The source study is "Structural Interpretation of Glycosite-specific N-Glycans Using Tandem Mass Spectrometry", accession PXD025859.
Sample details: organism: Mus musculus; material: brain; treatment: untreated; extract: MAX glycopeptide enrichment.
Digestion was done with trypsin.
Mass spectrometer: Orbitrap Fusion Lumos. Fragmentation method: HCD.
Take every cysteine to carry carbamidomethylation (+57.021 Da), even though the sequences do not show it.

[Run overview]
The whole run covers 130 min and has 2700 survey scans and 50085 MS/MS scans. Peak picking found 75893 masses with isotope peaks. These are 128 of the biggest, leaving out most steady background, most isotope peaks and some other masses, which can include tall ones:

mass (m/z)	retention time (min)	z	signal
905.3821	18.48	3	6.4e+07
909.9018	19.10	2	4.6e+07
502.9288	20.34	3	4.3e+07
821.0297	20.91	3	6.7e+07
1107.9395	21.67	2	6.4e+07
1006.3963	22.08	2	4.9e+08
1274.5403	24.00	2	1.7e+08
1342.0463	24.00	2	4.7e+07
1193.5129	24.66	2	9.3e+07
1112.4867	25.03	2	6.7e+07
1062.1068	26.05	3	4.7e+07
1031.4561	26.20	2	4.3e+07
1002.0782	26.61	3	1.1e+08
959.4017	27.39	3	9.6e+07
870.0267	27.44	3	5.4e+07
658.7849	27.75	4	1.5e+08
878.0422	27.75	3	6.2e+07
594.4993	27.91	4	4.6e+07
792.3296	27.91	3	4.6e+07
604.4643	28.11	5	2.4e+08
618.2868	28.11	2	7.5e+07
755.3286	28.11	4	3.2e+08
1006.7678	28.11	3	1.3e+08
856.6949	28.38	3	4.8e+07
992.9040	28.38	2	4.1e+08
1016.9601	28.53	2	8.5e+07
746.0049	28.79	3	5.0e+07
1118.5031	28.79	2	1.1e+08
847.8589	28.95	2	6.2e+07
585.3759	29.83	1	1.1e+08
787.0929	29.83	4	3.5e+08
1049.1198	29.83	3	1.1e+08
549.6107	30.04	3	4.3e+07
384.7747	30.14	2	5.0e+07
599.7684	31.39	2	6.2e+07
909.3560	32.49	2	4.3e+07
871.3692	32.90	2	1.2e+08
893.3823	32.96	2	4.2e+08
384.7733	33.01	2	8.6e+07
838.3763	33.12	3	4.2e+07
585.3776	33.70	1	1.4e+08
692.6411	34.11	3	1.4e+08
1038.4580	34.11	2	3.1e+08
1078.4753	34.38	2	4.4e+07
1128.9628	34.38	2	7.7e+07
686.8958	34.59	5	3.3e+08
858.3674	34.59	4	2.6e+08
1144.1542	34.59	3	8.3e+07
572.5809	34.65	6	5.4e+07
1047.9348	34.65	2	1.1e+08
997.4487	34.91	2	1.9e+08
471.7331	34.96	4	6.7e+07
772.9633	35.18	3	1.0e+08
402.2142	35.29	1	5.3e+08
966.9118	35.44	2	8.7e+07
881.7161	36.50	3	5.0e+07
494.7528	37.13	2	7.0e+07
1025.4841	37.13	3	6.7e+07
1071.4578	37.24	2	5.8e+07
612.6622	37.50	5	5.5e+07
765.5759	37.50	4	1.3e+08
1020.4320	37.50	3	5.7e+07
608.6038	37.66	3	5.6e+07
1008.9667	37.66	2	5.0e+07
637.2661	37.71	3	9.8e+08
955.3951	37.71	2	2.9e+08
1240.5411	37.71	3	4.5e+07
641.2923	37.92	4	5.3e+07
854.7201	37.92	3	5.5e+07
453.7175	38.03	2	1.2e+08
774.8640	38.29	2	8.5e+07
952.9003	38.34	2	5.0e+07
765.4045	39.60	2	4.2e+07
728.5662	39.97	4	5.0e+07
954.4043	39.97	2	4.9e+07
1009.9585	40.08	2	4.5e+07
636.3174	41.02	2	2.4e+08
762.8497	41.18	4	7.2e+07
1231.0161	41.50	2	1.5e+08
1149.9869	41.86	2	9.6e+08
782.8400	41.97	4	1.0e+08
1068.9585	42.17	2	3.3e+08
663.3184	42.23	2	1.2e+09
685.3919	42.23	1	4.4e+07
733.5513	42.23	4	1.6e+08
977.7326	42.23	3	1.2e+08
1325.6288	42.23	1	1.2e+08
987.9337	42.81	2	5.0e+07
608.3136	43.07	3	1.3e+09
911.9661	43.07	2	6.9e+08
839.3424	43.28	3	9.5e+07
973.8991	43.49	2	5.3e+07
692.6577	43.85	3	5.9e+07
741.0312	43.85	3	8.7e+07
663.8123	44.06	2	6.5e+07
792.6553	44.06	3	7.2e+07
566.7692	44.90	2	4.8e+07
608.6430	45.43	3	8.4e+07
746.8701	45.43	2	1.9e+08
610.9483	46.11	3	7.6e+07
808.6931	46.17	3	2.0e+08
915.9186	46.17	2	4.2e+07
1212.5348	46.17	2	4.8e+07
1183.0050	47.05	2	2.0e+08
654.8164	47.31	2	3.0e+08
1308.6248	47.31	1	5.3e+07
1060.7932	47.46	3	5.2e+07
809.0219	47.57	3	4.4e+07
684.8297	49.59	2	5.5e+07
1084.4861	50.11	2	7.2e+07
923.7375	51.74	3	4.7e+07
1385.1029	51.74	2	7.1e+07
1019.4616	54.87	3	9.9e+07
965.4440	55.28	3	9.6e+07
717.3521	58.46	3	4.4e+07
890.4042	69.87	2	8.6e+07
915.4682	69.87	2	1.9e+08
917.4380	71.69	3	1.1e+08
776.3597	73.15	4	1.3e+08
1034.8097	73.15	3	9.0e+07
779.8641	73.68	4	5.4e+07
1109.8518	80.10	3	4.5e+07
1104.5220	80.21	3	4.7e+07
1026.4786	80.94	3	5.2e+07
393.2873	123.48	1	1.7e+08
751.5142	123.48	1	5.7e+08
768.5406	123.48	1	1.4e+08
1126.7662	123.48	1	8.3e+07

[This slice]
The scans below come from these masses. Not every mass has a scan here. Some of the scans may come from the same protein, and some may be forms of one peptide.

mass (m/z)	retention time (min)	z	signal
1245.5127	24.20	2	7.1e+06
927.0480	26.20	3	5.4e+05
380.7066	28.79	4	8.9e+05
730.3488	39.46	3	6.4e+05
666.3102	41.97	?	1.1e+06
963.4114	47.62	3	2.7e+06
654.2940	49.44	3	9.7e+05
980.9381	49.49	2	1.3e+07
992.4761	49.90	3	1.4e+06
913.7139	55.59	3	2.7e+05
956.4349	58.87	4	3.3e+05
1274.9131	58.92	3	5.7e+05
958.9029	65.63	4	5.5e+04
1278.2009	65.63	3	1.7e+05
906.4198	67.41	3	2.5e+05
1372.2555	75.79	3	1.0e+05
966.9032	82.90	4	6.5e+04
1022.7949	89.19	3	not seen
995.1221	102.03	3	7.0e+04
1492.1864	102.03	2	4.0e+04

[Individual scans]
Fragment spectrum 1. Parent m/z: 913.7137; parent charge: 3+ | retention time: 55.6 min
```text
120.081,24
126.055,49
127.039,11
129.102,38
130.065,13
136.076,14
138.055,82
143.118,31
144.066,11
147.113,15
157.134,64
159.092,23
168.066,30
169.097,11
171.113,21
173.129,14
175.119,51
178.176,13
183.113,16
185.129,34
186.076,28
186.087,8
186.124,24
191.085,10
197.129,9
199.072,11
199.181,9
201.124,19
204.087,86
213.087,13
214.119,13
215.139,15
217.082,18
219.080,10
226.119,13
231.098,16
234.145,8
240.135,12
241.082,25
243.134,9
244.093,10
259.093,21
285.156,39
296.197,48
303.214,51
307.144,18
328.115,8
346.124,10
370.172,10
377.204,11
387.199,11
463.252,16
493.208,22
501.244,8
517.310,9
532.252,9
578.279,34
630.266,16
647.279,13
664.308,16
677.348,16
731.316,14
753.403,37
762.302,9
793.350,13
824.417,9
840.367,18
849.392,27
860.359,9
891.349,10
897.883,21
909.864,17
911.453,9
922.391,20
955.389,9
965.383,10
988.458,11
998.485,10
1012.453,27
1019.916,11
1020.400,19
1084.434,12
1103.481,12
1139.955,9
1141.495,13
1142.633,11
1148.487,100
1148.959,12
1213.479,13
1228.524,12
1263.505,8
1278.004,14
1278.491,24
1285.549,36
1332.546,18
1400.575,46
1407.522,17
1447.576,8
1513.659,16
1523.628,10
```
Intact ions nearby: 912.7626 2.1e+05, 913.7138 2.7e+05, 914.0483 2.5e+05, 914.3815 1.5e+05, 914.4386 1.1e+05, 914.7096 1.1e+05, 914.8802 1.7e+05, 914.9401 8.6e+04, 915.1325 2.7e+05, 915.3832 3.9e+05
Ranked matches: {"ALEEEEEDDRPYDPEEEYNPDR": "99%"}
Explained peaks:
  1148.49 y9
  157.13 a2
  175.12 y1
  185.13 b2
  897.88 y14 2+
  922.39 y7
  840.37 y13 2+
  664.31 y5
  136.08 Y immonium
  1278.00 y20 2+
  1213.48 y19 2+
  793.35 y6
  647.28 y5-NH3
  1148.96 y18 2+
  1084.43 y17 2+
  387.20 y3
  1019.92 y16 2+
  1523.63 y12
  370.17 y3-NH3
  965.38 b16-NH3 2+
  1139.96 y18-H2O 2+
  532.25 internal DRPY
  955.39 y15 2+
  1263.51 y10
  501.24 y4

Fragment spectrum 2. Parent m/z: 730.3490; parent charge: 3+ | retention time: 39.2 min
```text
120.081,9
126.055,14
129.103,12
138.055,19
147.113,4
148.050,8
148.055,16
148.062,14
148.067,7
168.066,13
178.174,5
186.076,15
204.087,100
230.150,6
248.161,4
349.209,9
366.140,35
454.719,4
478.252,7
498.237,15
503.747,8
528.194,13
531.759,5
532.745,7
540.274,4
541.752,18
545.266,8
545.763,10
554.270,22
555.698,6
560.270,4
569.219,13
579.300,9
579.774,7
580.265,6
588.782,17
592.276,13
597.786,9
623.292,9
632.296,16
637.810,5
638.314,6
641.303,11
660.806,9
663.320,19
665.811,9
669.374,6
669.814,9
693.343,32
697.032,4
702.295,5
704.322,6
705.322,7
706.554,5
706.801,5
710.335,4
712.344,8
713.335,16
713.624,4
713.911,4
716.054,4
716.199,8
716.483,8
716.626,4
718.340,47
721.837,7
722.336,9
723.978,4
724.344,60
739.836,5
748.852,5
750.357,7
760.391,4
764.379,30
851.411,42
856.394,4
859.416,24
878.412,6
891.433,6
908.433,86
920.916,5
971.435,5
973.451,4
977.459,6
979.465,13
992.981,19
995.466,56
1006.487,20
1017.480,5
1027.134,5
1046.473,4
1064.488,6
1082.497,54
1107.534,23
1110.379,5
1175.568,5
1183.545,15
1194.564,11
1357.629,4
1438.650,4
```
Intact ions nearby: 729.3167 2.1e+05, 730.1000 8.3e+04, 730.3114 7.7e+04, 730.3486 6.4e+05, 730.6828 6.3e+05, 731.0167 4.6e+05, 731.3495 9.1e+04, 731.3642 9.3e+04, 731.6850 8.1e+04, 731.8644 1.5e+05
Ranked matches: {"TKSENGLEFTSSGSANTETTK": "99%"}
Explained peaks:
  908.43 y9
  724.34 prec-H2O 3+
  995.47 y10
  1082.50 y11
  851.41 y8
  693.34 y6
  764.38 y7
  859.42 b8
  1107.53 b10
  554.27 b10 2+
  1006.49 b9
  541.75 y11 2+
  588.78 b11-H2O 2+
  713.34 b14 2+
  632.30 b12-H2O 2+
  1183.55 y12
  498.24 y10 2+
  592.28 y12 2+
  129.10 y1-H2O
  1194.56 b11
  641.30 b12 2+
  545.76 b10-NH3 2+
  669.81 b13 2+
  665.81 y13 2+
  660.81 b13-H2O 2+
  120.08 F immonium
  579.30 y5
  349.21 y3
  597.79 b11 2+
  503.75 b9 2+
  545.27 b10-H2O 2+
  478.25 y4
  532.75 y11-H2O 2+
  230.15 b2
  977.46 y10-H2O
  704.32 b14-H2O 2+
  1064.49 y11-H2O
  920.92 b18 2+
  971.44 b19 2+
  739.84 b15-H2O 2+
  748.85 b15 2+
  248.16 y2
  454.72 y9 2+
  147.11 y1
  560.27 b5
  856.39 b17 2+
Looks chimeric with: CESQTTCNEVTQSSCIQR [z=3] - y6 750.36, y7 878.41, y8 979.47, b9 1110.38

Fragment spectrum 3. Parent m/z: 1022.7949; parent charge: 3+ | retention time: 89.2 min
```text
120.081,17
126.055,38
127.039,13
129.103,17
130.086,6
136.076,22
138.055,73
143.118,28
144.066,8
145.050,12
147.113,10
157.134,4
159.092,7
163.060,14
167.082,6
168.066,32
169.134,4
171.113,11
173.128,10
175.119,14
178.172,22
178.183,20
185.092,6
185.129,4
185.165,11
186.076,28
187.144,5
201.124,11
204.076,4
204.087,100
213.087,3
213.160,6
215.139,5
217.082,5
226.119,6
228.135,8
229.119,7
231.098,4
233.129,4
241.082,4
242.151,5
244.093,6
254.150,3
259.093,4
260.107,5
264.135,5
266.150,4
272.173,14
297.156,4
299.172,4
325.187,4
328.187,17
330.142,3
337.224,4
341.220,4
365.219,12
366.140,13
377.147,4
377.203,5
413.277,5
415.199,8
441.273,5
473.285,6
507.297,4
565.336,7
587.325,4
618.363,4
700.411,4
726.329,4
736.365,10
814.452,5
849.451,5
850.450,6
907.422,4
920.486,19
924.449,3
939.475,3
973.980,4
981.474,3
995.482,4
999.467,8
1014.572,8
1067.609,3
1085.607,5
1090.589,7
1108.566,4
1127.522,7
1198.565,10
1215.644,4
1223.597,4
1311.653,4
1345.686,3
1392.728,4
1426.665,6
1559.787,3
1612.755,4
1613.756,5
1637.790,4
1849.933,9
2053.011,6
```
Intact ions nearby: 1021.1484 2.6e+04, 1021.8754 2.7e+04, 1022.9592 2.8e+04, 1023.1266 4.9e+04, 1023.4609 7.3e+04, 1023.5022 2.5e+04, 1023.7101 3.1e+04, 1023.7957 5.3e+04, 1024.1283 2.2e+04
Ranked matches: {"VIDLWDLAQSAN[Glycan:HexNAc2Hex5]FTEK": "90%"}
Explained peaks:
  204.09 HexNAc
  138.06 HexNAc fragment
  168.07 HexNAc-2H2O
  186.08 HexNAc-H2O
  129.10 y1-H2O
  328.19 b3
  120.08 F immonium
  366.14 HexHexNAc
  185.17 a2
  147.11 y1
  1849.93 Y0
  144.07 HexNAc fragment
  415.20 internal DLW
  159.09 W immonium
  2053.01 Y1
  213.16 b2
  130.09 y1-NH3
  377.20 y3
  441.27 b4
  413.28 a4
  1223.60 y11
  1108.57 y10
  995.48 y9
  907.42 y8-NH3
  1637.79 y14
  924.45 y8

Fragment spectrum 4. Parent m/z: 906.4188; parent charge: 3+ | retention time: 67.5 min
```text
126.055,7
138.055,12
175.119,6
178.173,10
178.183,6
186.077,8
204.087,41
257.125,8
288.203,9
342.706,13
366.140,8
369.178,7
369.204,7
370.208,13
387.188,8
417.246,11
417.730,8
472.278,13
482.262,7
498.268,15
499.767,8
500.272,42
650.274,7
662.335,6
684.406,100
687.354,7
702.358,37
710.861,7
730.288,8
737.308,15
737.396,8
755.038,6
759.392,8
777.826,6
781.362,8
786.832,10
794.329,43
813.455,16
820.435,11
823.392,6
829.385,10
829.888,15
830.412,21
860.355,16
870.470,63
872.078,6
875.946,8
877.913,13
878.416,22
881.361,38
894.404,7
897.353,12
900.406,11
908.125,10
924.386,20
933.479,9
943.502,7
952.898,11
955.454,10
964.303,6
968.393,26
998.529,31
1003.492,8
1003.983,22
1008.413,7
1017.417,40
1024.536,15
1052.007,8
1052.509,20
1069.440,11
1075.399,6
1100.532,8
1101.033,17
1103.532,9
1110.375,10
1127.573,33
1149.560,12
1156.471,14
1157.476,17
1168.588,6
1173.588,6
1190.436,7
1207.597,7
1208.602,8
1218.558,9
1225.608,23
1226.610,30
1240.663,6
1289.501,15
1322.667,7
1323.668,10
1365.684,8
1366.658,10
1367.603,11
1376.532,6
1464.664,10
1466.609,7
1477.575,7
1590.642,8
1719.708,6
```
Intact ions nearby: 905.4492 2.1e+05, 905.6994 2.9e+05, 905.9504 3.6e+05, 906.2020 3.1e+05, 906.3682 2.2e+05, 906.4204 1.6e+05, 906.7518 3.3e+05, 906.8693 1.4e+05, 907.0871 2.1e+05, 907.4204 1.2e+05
Ranked matches: {"GKDEEEEEEDVSTLEQGEPGLELR": "99%"}
Explained peaks:
  684.41 y6
  870.47 y8
  1017.42 b18 2+
  1127.57 y10
  998.53 y9
  924.39 b16 2+
  860.36 b15 2+
  813.46 y7
  1289.50 b11
  342.71 y6 2+
  417.25 y3
  900.41 prec-H2O 3+
  952.90 b17 2+
  786.83 b14-H2O 2+
  288.20 y2
  730.29 b13-H2O 2+
  499.77 y9 2+
  1190.44 b10
  1477.58 b13
  1008.41 b18-H2O 2+
  1376.53 b12
  1719.71 b15
  1240.66 y11
  1075.40 b9
  175.12 y1
Looks chimeric with: ELSGLPSGPSVGSGPPPPPPGPPPPPISTSSGSDDSASR [z=4] - b4 387.19, b5 500.27, y6 650.27, y7 737.31, y8 794.33, y9 881.36, y10 968.39, b11 1024.54, y11 1069.44, y12 1156.47, b13 1168.59, b14 1225.61, b15 1322.67

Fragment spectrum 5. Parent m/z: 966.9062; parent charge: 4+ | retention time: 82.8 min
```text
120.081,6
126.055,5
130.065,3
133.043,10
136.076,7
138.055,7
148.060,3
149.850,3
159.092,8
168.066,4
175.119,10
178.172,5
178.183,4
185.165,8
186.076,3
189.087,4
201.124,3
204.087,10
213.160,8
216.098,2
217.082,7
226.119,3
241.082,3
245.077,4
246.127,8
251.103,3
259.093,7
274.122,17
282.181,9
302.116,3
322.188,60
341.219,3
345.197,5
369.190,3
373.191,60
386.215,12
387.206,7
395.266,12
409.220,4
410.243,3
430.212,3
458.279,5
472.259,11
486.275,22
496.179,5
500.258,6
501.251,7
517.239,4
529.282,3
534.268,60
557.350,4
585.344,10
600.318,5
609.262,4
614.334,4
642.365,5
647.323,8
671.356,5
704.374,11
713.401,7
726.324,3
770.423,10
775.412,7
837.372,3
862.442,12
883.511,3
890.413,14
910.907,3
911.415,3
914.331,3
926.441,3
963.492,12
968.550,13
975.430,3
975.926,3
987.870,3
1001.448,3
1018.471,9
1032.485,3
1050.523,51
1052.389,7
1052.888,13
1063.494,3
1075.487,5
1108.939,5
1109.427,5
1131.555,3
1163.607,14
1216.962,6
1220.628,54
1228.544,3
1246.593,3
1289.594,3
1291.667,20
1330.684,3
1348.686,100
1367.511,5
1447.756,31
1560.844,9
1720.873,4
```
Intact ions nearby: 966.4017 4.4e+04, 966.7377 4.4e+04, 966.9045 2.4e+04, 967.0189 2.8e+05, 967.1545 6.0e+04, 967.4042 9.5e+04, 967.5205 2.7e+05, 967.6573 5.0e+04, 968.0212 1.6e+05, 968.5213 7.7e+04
Ranked matches: {"DGEGHLDDDDDDERENFEITDWDLQNEFNPNR": "90%"}
Explained peaks:
  890.41 y7
  1052.89 b18 2+ isotope
  386.22 y3
  175.12 y1
  1018.47 y8
  159.09 W immonium
  647.32 y5
  1052.39 b18 2+
  1216.96 b21 2+
  500.26 y4
  120.08 F immonium
  1367.51 b23 2+
  1108.94 b19 2+
  496.18 b5
  609.26 b6
  1246.59 y10
  914.33 b16 2+
  1131.56 y9
  987.87 b17 2+
  369.19 y3-NH3
  1001.45 y8-NH3
Looks chimeric with: VICLVGAGISTSAGIPDFR [z=2] - b2 213.16, y2 322.19, b3 373.19, b4 486.28, y4 534.27, b5 585.34, b6 642.37, y6 704.37, b7 713.40, b8 770.42, y7 775.41, y8 862.44, b9 883.51, y9 963.49, y10 1050.52, y11 1163.61, y12 1220.63, y13 1291.67, y14 1348.69, y15 1447.76, y16 1560.84, y17 1720.87

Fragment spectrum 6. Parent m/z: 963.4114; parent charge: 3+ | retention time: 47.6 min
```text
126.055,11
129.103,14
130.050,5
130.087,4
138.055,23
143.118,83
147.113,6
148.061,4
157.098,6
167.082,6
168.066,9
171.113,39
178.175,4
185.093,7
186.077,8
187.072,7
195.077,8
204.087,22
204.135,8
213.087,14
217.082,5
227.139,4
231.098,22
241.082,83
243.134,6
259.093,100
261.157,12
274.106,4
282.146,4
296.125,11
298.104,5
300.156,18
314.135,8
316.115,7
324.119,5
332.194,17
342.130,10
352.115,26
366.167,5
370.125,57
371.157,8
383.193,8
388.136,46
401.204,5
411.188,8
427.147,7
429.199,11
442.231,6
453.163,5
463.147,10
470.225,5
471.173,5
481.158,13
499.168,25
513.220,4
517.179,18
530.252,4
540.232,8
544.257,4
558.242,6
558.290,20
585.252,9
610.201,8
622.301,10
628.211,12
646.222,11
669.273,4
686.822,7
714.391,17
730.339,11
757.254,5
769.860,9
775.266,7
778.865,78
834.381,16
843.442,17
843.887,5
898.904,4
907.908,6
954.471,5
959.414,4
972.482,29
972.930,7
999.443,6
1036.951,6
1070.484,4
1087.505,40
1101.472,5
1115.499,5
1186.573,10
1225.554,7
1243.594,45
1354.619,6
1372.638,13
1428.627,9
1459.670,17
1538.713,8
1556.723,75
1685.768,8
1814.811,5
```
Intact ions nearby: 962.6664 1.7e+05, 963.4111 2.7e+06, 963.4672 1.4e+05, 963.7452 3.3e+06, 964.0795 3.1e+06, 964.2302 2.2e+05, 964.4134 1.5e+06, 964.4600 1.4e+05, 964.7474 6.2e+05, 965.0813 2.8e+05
Ranked matches: {"GLEEEEEEEEEPSEGVDEERPEAGGK": "99%"}
Explained peaks:
  259.09 internal EE
  143.12 a2
  241.08 internal EE-H2O
  778.87 y15 2+
  1556.72 y15
  370.13 internal EEE-H2O
  388.14 internal EEE
  1243.59 y12
  1087.51 y10
  171.11 b2
  972.48 y9
  231.10 internal EE-CO
  558.29 y6
  300.16 b3
  517.18 internal EEEE
  1459.67 y14
  332.19 y4
  843.44 y8
  714.39 y7
  834.38 y16-H2O 2+
  129.10 y1-H2O
  1372.64 y13
  261.16 y3
  296.13 internal EPS-H2O
  429.20 b4
  730.34 y14 2+
  622.30 y12 2+
  1186.57 y11
  585.25 internal PSEGVD
  769.86 y15-H2O 2+
  371.16 internal PSEG
  1685.77 y16
  314.14 internal EPS
  411.19 b4-H2O
  1538.71 y15-H2O
  540.23 b5-H2O
  204.14 y2
  185.09 internal PS
  686.82 y13 2+
  187.07 internal EG
  147.11 y1
  157.10 internal GV
  167.08 internal PS-H2O
  907.91 y17 2+
  243.13 internal LE
  1354.62 y13-H2O
  1036.95 y19 2+
  558.24 b5
  401.20 a4
  954.47 y9-H2O
  1814.81 y17
  470.23 internal PSEGV
  1101.47 y20 2+
  217.08 internal SE
  669.27 b6-H2O
  1070.48 y10-NH3
  274.11 internal SEG
  898.90 y17-H2O 2+
  282.15 b3-H2O
  130.09 y1-NH3
  544.26 y10 2+

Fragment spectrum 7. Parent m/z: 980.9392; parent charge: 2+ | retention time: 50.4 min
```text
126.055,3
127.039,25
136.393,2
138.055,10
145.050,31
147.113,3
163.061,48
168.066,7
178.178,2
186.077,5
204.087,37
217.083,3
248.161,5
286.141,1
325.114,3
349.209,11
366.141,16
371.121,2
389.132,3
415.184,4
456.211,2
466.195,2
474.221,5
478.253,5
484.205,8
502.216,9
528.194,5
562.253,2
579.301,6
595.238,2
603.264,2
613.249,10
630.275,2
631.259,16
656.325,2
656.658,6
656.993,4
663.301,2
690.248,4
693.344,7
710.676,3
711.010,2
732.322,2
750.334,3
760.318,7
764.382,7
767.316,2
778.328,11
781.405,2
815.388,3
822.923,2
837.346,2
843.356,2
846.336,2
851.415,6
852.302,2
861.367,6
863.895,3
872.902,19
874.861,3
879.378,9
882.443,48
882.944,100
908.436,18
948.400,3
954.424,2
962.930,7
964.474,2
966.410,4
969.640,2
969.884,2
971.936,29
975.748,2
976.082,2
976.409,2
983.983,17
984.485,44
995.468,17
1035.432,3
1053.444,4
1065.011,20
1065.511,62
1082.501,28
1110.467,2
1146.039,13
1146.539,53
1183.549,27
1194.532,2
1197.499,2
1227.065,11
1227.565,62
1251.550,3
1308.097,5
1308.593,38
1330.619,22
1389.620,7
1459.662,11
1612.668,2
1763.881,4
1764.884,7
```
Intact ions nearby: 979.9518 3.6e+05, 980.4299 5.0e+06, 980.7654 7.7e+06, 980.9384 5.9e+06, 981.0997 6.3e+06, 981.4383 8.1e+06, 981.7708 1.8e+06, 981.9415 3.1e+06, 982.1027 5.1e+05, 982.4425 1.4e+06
Against scan 2, this peptide measures about 228.16 Da lighter. The peaks in common include scan 2's y5, y6, y7, y8, y9, y10, y11 and y12. Shifted by that mass: scan 2's b8 to 631.26 (b6 here), b9 to 778.33 (b7 here), b10 to 879.38 (b8 here), b11 to 966.41 (b9 here).
Ranked matches: {"SEN[Deamidated]GLEFTSSGSANTETTK": "99%"}
Explained peaks:
  971.94 prec-H2O 2+
  1082.50 y11
  1183.55 y12
  1330.62 y13
  872.90 y17 2+
  908.44 y9
  995.47 y10
  631.26 b6
  778.33 b7
  1459.66 y14
  349.21 y3
  613.25 b6-H2O
  879.38 b8
  502.22 b5
  484.21 b5-H2O
  693.34 y6
  764.38 y7
  760.32 b7-H2O
  851.42 y8
  861.37 b8-H2O
  579.30 y5
  248.16 y2
  474.22 a5
  478.25 y4
  966.41 b9
  415.18 internal EN[Deamidated]GL
  1053.44 b10
  948.40 b9-H2O
  147.11 y1
  1035.43 b10-H2O
  750.33 a7
  863.90 y17-H2O 2+
  217.08 b2
  815.39 y16 2+
  389.13 b4
  603.26 a6
  371.12 b4-H2O
  1197.50 b12
  1612.67 b16
  1110.47 b11
  286.14 internal N[Deamidated]GL

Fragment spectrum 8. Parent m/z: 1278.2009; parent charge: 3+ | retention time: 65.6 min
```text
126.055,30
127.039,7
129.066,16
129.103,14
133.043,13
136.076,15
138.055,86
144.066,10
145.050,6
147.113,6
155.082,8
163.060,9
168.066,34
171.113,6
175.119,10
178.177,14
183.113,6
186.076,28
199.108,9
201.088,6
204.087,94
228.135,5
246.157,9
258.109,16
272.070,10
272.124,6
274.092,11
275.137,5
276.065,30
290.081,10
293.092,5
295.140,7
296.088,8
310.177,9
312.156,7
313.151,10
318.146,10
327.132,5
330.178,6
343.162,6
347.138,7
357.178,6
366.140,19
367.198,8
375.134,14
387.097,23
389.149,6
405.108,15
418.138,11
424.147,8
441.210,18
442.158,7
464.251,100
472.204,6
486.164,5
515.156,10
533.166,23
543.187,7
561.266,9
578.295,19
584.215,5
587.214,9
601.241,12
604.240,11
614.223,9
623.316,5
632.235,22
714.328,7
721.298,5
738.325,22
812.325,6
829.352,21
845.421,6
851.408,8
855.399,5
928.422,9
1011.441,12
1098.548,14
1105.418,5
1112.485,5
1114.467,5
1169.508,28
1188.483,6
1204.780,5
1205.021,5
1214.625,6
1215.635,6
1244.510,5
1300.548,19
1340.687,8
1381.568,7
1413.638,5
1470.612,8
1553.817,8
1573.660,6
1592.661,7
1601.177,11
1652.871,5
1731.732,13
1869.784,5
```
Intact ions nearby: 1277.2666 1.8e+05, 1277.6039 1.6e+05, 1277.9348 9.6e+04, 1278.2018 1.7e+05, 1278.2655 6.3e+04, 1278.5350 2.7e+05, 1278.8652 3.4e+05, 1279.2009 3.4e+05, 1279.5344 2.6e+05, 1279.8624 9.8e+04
Ranked matches: {"GAECDVPTNQCIDVACSSHGTCIMGTCICNPGYK": "99%"}
Explained peaks:
  464.25 y4
  1169.51 y10
  387.10 internal ECD-H2O
  533.17 b5
  632.24 b6
  738.33 y6
  829.35 y14-NH3 2+
  578.30 y5
  1300.55 y11
  441.21 internal PTNQ
  258.11 b3
  129.07 b2
  405.11 internal ECD
  136.08 Y immonium
  129.10 y1-H2O
  375.13 internal CDV
  1731.73 y15
  133.04 C(cam) immonium
  1011.44 y8
  601.24 internal PTNQC
  604.24 a6
  1601.18 y28 2+
  418.14 b4
  515.16 b5-H2O
  318.15 internal PGY
  313.15 internal PTN
  310.18 y2
  614.22 b6-H2O
  561.27 y5-NH3
  367.20 y3
  851.41 y7
  1592.66 y28-NH3 2+
  714.33 internal PTNQCI
  312.16 internal DVP
  295.14 internal PTN-H2O
  1573.66 y13
  389.15 internal CID
  147.11 y1
  812.33 b8-H2O
  1413.64 y12
  721.30 y6-NH3
  1244.51 y22 2+
  1112.49 y9

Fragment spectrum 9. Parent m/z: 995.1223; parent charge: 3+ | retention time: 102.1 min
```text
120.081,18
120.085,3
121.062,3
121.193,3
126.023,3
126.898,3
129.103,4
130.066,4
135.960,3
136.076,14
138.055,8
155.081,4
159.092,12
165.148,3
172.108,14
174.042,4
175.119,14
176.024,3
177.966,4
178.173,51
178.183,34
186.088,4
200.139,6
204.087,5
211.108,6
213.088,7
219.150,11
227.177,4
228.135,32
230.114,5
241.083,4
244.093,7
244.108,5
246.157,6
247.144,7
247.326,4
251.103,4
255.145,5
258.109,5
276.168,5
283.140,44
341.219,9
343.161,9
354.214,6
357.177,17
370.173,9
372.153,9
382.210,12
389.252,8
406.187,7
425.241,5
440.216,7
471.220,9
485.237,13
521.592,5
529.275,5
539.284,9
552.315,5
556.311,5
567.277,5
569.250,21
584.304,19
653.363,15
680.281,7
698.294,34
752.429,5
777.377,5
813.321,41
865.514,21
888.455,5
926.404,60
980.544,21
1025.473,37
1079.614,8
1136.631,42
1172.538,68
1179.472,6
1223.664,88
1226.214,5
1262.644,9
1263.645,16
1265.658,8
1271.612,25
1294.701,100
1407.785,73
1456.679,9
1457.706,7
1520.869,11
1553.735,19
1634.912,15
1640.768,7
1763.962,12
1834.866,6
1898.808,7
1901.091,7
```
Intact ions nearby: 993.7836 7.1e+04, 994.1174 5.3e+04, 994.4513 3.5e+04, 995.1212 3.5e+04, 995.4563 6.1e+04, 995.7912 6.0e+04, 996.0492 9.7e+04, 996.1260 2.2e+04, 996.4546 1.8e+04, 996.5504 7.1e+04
Ranked matches: {"LNDSYSCLGWFSPGQVFVLDEYCAR": "99%"}
Explained peaks:
  1172.54 y9
  926.40 y7
  283.14 internal PGQ
  813.32 y6
  1025.47 y8
  698.29 y5
  228.14 b2
  1271.61 y10
  569.25 y4
  1553.74 y13
  120.08 F immonium
  136.08 Y immonium
  175.12 y1
  382.21 internal PGQV
  159.09 W immonium
  370.17 internal SPGQ
  343.16 b3
  1456.68 y12
  406.19 y3
  1640.77 y14
  211.11 b2-NH3
  246.16 y2
  1179.47 b10-NH3
  200.14 a2
  777.38 y13 2+
  529.28 internal PGQVF
Looks chimeric with: VQENLLASGVDLVTYITR [z=2] - y2 276.17, b3 357.18, y3 389.25, b4 471.22, y4 552.32, b5 584.30, y5 653.36, y6 752.43, y7 865.51, y8 980.54, y9 1079.61, y10 1136.63, y11 1223.66, y12 1294.70, y13 1407.79, y14 1520.87, y15 1634.91, y16 1763.96

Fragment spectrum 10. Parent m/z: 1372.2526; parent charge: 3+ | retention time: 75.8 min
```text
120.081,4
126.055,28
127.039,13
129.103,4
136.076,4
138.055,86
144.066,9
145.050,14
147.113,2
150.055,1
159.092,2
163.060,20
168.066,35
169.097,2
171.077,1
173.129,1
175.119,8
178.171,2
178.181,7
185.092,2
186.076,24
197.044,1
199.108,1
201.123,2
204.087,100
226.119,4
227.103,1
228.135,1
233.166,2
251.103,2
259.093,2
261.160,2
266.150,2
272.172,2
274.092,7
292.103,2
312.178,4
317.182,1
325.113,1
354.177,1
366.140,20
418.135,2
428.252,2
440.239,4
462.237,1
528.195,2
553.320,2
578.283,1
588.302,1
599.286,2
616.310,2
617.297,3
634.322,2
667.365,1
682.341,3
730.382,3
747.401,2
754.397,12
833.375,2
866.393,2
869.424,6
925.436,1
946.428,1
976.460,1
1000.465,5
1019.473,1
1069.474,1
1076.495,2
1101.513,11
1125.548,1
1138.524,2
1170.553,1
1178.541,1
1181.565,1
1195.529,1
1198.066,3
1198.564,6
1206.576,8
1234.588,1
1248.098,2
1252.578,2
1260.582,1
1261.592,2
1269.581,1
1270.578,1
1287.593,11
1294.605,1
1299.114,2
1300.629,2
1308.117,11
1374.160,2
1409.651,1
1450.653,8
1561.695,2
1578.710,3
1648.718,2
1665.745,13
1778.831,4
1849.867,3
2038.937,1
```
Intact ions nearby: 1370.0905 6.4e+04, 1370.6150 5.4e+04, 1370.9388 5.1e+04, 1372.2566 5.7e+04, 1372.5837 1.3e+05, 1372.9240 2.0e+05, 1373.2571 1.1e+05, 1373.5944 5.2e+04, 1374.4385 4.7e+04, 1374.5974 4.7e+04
Ranked matches: {"FLNSTAISQYWTMDSNLQHR, glycosylated (about 1703 Da of glycan, composition uncertain)": "90%"}
Explained peaks:
  204.09 HexNAc
  138.06 HexNAc fragment
  168.07 HexNAc-2H2O
  186.08 HexNAc-H2O
  366.14 HexHexNAc
  1665.75 y13
  754.40 y6
  1308.12 Y1 2+
  1101.51 y9
  1287.59 y10
  144.07 HexNAc fragment
  1450.65 y11
  175.12 y1
  1206.58 Y0 2+
  869.42 y7
  1000.47 y8
  312.18 y2
  136.08 Y immonium
  120.08 F immonium
  440.24 y3
  1778.83 y14
  617.30 b6-NH3
  730.38 b7-NH3
  1578.71 y12
  1849.87 y15
  616.31 b6-H2O
  528.20 Hex2HexNAc
  833.38 y13 2+
  233.17 a2
  634.32 b6
  553.32 y4
  747.40 b7
  1076.50 y18 2+
  159.09 W immonium
  1648.72 y13-NH3
  261.16 b2
  201.12 internal IS
  1561.70 y12-NH3
  1270.58 y10-H2O isotope
  1269.58 y10-H2O
  173.13 internal IS-CO
  1294.61 b11-NH3
  462.24 b4
  925.44 y15 2+
  228.14 internal LN
  667.37 y5
  1409.65 Y2 2+
  1019.47 y17 2+

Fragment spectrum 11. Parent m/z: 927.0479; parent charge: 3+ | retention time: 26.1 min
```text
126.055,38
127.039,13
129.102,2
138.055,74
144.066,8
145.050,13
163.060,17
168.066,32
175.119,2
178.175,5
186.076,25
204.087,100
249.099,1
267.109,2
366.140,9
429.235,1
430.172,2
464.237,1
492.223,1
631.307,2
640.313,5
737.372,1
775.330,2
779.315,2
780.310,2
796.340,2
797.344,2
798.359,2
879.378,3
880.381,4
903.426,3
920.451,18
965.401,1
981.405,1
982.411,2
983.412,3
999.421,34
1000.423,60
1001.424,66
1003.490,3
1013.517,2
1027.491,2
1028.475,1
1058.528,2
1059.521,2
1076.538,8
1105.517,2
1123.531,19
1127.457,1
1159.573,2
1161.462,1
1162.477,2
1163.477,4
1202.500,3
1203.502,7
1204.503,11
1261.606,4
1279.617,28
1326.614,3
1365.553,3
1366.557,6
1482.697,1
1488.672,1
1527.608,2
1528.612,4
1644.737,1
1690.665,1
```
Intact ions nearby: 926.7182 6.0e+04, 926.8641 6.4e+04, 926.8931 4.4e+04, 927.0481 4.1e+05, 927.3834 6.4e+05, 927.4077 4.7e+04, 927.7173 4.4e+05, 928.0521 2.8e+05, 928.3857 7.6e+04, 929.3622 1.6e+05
Ranked matches: {"EHYLSSVN[Glycan:HexNAc2Hex8]K": "90%"}
Explained peaks:
  204.09 HexNAc
  138.06 HexNAc fragment
  168.07 HexNAc-2H2O
  1279.62 Y1
  186.08 HexNAc-H2O
  366.14 HexHexNAc
  144.07 HexNAc fragment
  1076.54 Y0
  640.31 Y1 2+
  267.11 b2
  430.17 b3
  129.10 y1-H2O
  1644.74 Y3
  1482.70 Y2
  249.10 b2-H2O

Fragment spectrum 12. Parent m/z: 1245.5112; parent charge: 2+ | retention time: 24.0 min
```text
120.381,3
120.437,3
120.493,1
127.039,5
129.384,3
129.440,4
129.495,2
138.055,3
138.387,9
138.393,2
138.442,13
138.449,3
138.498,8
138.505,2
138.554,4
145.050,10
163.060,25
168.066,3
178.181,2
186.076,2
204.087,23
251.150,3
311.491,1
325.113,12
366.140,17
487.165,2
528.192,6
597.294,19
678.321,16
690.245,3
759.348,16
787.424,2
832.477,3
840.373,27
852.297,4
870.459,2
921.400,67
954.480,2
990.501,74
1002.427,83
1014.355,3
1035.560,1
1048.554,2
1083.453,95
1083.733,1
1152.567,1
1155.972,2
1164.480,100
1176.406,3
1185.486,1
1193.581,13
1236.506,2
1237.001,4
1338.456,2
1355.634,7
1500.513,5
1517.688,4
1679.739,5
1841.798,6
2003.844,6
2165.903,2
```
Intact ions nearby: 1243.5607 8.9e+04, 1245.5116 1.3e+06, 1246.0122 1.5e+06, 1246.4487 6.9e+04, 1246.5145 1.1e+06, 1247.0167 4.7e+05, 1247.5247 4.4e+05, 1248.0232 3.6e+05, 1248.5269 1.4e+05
Ranked matches: none found

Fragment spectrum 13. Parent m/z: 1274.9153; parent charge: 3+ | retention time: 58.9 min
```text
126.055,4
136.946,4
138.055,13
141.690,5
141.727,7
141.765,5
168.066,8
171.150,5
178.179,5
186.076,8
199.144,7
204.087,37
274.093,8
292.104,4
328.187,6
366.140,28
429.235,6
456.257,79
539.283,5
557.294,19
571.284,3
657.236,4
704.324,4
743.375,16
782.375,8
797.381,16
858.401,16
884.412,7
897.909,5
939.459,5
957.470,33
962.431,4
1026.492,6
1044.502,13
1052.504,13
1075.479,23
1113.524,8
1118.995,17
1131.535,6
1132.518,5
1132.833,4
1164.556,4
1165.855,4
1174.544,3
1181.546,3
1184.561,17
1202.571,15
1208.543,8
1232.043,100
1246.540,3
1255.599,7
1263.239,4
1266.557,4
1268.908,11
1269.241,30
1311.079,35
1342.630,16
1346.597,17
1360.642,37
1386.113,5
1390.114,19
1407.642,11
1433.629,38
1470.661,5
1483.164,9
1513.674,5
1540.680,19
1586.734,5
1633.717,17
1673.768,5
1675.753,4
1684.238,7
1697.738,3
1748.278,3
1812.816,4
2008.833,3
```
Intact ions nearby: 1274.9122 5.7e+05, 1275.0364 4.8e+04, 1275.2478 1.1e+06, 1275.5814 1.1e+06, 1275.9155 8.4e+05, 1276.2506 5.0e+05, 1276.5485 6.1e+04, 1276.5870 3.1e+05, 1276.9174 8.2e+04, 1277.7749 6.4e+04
Ranked matches: {"VVETQWDVSSAASPESPEECARPEEPASPEDPPSR": "99%"}
Explained peaks:
  1232.04 y22 2+
  456.26 y4
  1433.63 y27 2+
  1360.64 b13
  1311.08 y24 2+
  957.47 b8
  1269.24 prec-NH3 3+
  1075.48 y19 2+
  1390.11 y26 2+
  1540.68 y29 2+
  557.29 b5
  1346.60 y25 2+
  1119.00 y20 2+
  1184.56 b11-H2O
  1633.72 y30 2+
  743.38 b6
  1342.63 b13-H2O
  858.40 b7
  797.38 y7
  1202.57 b11
  1044.50 b9
  1052.50 y10
  1268.91 prec-H2O 3+
  1407.64 y13
  1483.16 y28 2+
  1113.52 b10-H2O
  782.38 y14 2+
  1208.54 b22 2+
  884.41 y8
  1684.24 b31 2+
  199.14 b2
  1255.60 b12-H2O
  1026.49 b9-H2O
  429.24 b4
  1131.54 b10
  328.19 b3
  1673.77 b16
  897.91 y16 2+
  939.46 b8-H2O
  539.28 b5-H2O
  1513.67 b28 2+
  171.15 a2
  1386.11 b25 2+
  1586.73 b15
  1165.86 y32 3+
  962.43 y17 2+
  1266.56 y23-H2O 2+
  704.32 y13 2+
  571.28 y5
  1697.74 y31 2+
  1181.55 y11
  1748.28 y32 2+

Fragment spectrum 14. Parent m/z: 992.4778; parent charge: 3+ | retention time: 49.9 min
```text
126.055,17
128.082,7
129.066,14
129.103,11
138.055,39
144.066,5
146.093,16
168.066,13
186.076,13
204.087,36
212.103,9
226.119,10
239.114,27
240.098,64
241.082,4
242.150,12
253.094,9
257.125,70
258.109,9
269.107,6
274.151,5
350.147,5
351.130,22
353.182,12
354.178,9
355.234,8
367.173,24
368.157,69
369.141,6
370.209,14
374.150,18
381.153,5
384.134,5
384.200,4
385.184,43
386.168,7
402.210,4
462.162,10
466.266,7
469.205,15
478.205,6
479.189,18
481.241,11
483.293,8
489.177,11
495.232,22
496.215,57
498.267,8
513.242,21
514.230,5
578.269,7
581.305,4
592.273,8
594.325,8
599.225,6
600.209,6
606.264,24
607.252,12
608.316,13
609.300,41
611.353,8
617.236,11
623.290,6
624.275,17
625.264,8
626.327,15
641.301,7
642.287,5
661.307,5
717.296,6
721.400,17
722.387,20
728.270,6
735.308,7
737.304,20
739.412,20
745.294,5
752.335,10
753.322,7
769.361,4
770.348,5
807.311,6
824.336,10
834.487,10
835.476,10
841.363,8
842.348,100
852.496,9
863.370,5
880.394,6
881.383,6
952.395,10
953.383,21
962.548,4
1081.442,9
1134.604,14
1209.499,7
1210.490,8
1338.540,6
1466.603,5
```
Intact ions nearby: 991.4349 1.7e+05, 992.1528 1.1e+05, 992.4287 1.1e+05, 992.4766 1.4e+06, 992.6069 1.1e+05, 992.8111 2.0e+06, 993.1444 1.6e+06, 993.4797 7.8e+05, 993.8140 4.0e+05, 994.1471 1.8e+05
Ranked matches: {"QQQQQQEAWLSSTSLQTAFQANHSTK": "60%", "none of these": "40%"}
Explained peaks:
  257.13 b2
  368.16 b3-NH3
  240.10 b2-NH3
  496.22 b4-NH3
  385.18 b3
  239.11 b2-H2O
  367.17 b3-H2O
  495.23 b4-H2O
  513.24 b4
  624.28 b5-NH3
  129.10 y1-H2O
  752.34 b6-NH3
  386.17 internal QQE
  641.30 b5
  881.38 b7-NH3
  880.39 b7-H2O
  623.29 b5-H2O
  514.23 internal QQQE
  769.36 b6

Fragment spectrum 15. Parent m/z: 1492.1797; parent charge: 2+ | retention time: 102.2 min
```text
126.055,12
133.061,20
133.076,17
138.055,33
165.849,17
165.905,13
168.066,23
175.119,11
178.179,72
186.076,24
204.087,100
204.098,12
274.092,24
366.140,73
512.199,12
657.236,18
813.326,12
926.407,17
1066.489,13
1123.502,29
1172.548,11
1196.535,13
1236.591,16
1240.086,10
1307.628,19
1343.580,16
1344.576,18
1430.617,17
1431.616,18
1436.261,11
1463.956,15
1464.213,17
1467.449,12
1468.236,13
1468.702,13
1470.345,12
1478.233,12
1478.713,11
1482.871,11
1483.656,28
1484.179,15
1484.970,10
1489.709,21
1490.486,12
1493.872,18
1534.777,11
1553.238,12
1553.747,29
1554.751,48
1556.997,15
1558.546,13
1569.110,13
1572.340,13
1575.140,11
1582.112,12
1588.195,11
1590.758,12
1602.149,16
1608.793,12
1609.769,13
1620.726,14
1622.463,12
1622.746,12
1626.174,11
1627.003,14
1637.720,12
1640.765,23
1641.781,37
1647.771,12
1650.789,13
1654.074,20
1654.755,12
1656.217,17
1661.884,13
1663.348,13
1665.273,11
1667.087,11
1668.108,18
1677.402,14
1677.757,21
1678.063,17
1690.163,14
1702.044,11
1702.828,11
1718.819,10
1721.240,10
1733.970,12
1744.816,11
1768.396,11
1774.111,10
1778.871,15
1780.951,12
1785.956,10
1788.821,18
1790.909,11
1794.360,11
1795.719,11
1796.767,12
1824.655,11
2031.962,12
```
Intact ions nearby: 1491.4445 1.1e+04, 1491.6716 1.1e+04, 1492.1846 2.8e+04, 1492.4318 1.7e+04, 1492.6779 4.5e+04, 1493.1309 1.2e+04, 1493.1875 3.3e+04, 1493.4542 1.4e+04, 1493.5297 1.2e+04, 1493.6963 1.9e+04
The same neutral mass as scan 9, at another charge and at about the same time. Recurring here: scan 9's y1, y6, y7, y9, y13 and y14.
Ranked matches: {"LNDSYSCLGWFSPGQVFVLDEYCAR": "90%"}
Explained peaks:
  1554.75 y13 isotope
  1641.78 y14 isotope
  1553.75 y13
  1483.66 prec-NH3 2+
  1640.77 y14
  1344.58 b11 isotope
  1431.62 b12 isotope
  1430.62 b12
  926.41 y7
  1343.58 b11
  813.33 y6
  1172.55 y9
  175.12 y1

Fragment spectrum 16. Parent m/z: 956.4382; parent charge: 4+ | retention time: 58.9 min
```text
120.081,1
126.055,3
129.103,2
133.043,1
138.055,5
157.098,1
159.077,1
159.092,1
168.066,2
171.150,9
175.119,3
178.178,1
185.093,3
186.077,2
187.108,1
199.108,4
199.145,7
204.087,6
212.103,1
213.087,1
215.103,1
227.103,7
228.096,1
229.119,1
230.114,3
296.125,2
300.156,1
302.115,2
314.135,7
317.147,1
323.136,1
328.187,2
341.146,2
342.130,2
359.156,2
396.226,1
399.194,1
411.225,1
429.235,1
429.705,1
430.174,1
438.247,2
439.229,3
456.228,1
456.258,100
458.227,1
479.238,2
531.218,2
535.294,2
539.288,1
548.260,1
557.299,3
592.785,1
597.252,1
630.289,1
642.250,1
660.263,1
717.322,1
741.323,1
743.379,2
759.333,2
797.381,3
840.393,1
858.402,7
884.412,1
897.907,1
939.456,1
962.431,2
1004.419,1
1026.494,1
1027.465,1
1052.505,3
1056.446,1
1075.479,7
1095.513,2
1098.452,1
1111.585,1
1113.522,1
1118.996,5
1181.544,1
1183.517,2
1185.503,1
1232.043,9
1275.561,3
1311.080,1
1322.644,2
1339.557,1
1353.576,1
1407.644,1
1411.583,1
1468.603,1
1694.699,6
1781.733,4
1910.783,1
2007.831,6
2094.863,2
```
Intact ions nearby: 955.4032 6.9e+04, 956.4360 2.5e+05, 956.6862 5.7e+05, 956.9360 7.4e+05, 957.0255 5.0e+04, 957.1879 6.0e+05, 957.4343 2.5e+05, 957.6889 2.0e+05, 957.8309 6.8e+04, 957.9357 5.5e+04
Same neutral mass as scan 13, in a different charge state and at about the same time. The peaks in common include scan 13's y11, y13, y16 2+, y17 2+, y19 2+, y20 2+, y22 2+ and y24 2+.
Ranked matches: {"VVETQWDVSSAASPESPEECARPEEPASPEDPPSR": "99%"}
Explained peaks:
  456.26 y4
  171.15 a2
  1232.04 y22 2+
  1075.48 y19 2+
  314.14 internal SPE
  227.10 internal PE
  858.40 b7
  199.15 b2
  1119.00 y20 2+
  199.11 internal PE-CO
  230.11 internal TQ
  439.23 y4-NH3
  1052.51 y10
  797.38 y7
  557.30 b5
  185.09 internal SP
  1275.56 y23 2+
  175.12 y1
  328.19 b3
  341.15 internal ETQ-H2O
  438.25 y4-H2O
  743.38 b6
  296.13 internal SPE-H2O
  342.13 internal PED
  962.43 y17 2+
  359.16 internal ETQ
  1183.52 y21 2+
  302.12 internal WD
  531.22 internal TQWD
  884.41 y8
  187.11 internal VS
  213.09 internal DP
  399.19 y7 2+
  157.10 internal SP-CO
  1026.49 b9-H2O
  430.17 internal QWD
  840.39 b7-H2O
  429.24 b4
  159.08 internal SA
  1407.64 y13
  539.29 b5-H2O
  1311.08 y24 2+
  939.46 b8-H2O
  159.09 W immonium
  133.04 C(cam) immonium
  897.91 y16 2+
  458.23 internal VETQ
  229.12 internal VE
  317.15 internal SSAA
  1181.54 y11
  717.32 y19 3+
  212.10 internal TQ-H2O
  411.23 b4-H2O
  215.10 internal DV
  597.25 internal PASPED
  1113.52 b10-H2O

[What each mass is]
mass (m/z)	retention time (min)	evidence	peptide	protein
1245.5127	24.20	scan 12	unknown	-
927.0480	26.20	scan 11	EHYLSSVN[Glycan:HexNAc2Hex8]K	Plxna2
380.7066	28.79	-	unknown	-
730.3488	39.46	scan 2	TKSENGLEFTSSGSANTETTK	Vdac1
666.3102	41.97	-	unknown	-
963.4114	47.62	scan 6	GLEEEEEEEEEPSEGVDEERPEAGGK	Gigyf1
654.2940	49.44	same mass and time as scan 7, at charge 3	SEN[Deamidated]GLEFTSSGSANTETTK	Vdac1
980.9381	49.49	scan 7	SEN[Deamidated]GLEFTSSGSANTETTK	Vdac1
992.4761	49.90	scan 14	QQQQQQEAWLSSTSLQTAFQANHSTK (uncertain)	Gigyf1, if the peptide is right
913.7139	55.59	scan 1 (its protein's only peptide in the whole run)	ALEEEEEDDRPYDPEEEYNPDR	Dido1 (rests on one peptide)
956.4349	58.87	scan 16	VVETQWDVSSAASPESPEECARPEEPASPEDPPSR	Kbtbd11
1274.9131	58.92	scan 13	VVETQWDVSSAASPESPEECARPEEPASPEDPPSR	Kbtbd11
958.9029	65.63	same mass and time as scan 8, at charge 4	GAECDVPTNQCIDVACSSHGTCIMGTCICNPGYK	Tenm4
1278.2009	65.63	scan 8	GAECDVPTNQCIDVACSSHGTCIMGTCICNPGYK	Tenm4
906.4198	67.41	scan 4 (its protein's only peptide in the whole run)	GKDEEEEEEDVSTLEQGEPGLELR	Hecw1 (rests on one peptide)
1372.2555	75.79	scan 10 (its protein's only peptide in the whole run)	FLNSTAISQYWTMDSNLQHR, glycosylated (about 1703 Da of glycan, composition uncertain)	Brinp2 (rests on one peptide)
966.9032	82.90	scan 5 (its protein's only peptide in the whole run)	DGEGHLDDDDDDERENFEITDWDLQNEFNPNR	Tfip11 (rests on one peptide)
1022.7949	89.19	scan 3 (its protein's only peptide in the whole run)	VIDLWDLAQSAN[Glycan:HexNAc2Hex5]FTEK	Lrpap1 (rests on one peptide)
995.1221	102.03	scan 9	LNDSYSCLGWFSPGQVFVLDEYCAR	Cadps (or a close relative)
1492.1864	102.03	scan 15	LNDSYSCLGWFSPGQVFVLDEYCAR	Cadps (or a close relative)

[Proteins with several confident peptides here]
- Scans 2 and 7: 2 peptides of Non-selective voltage-gated ion channel VDAC1 (Vdac1, Q60932). These scans cover residues 46-66 of its 296 residues.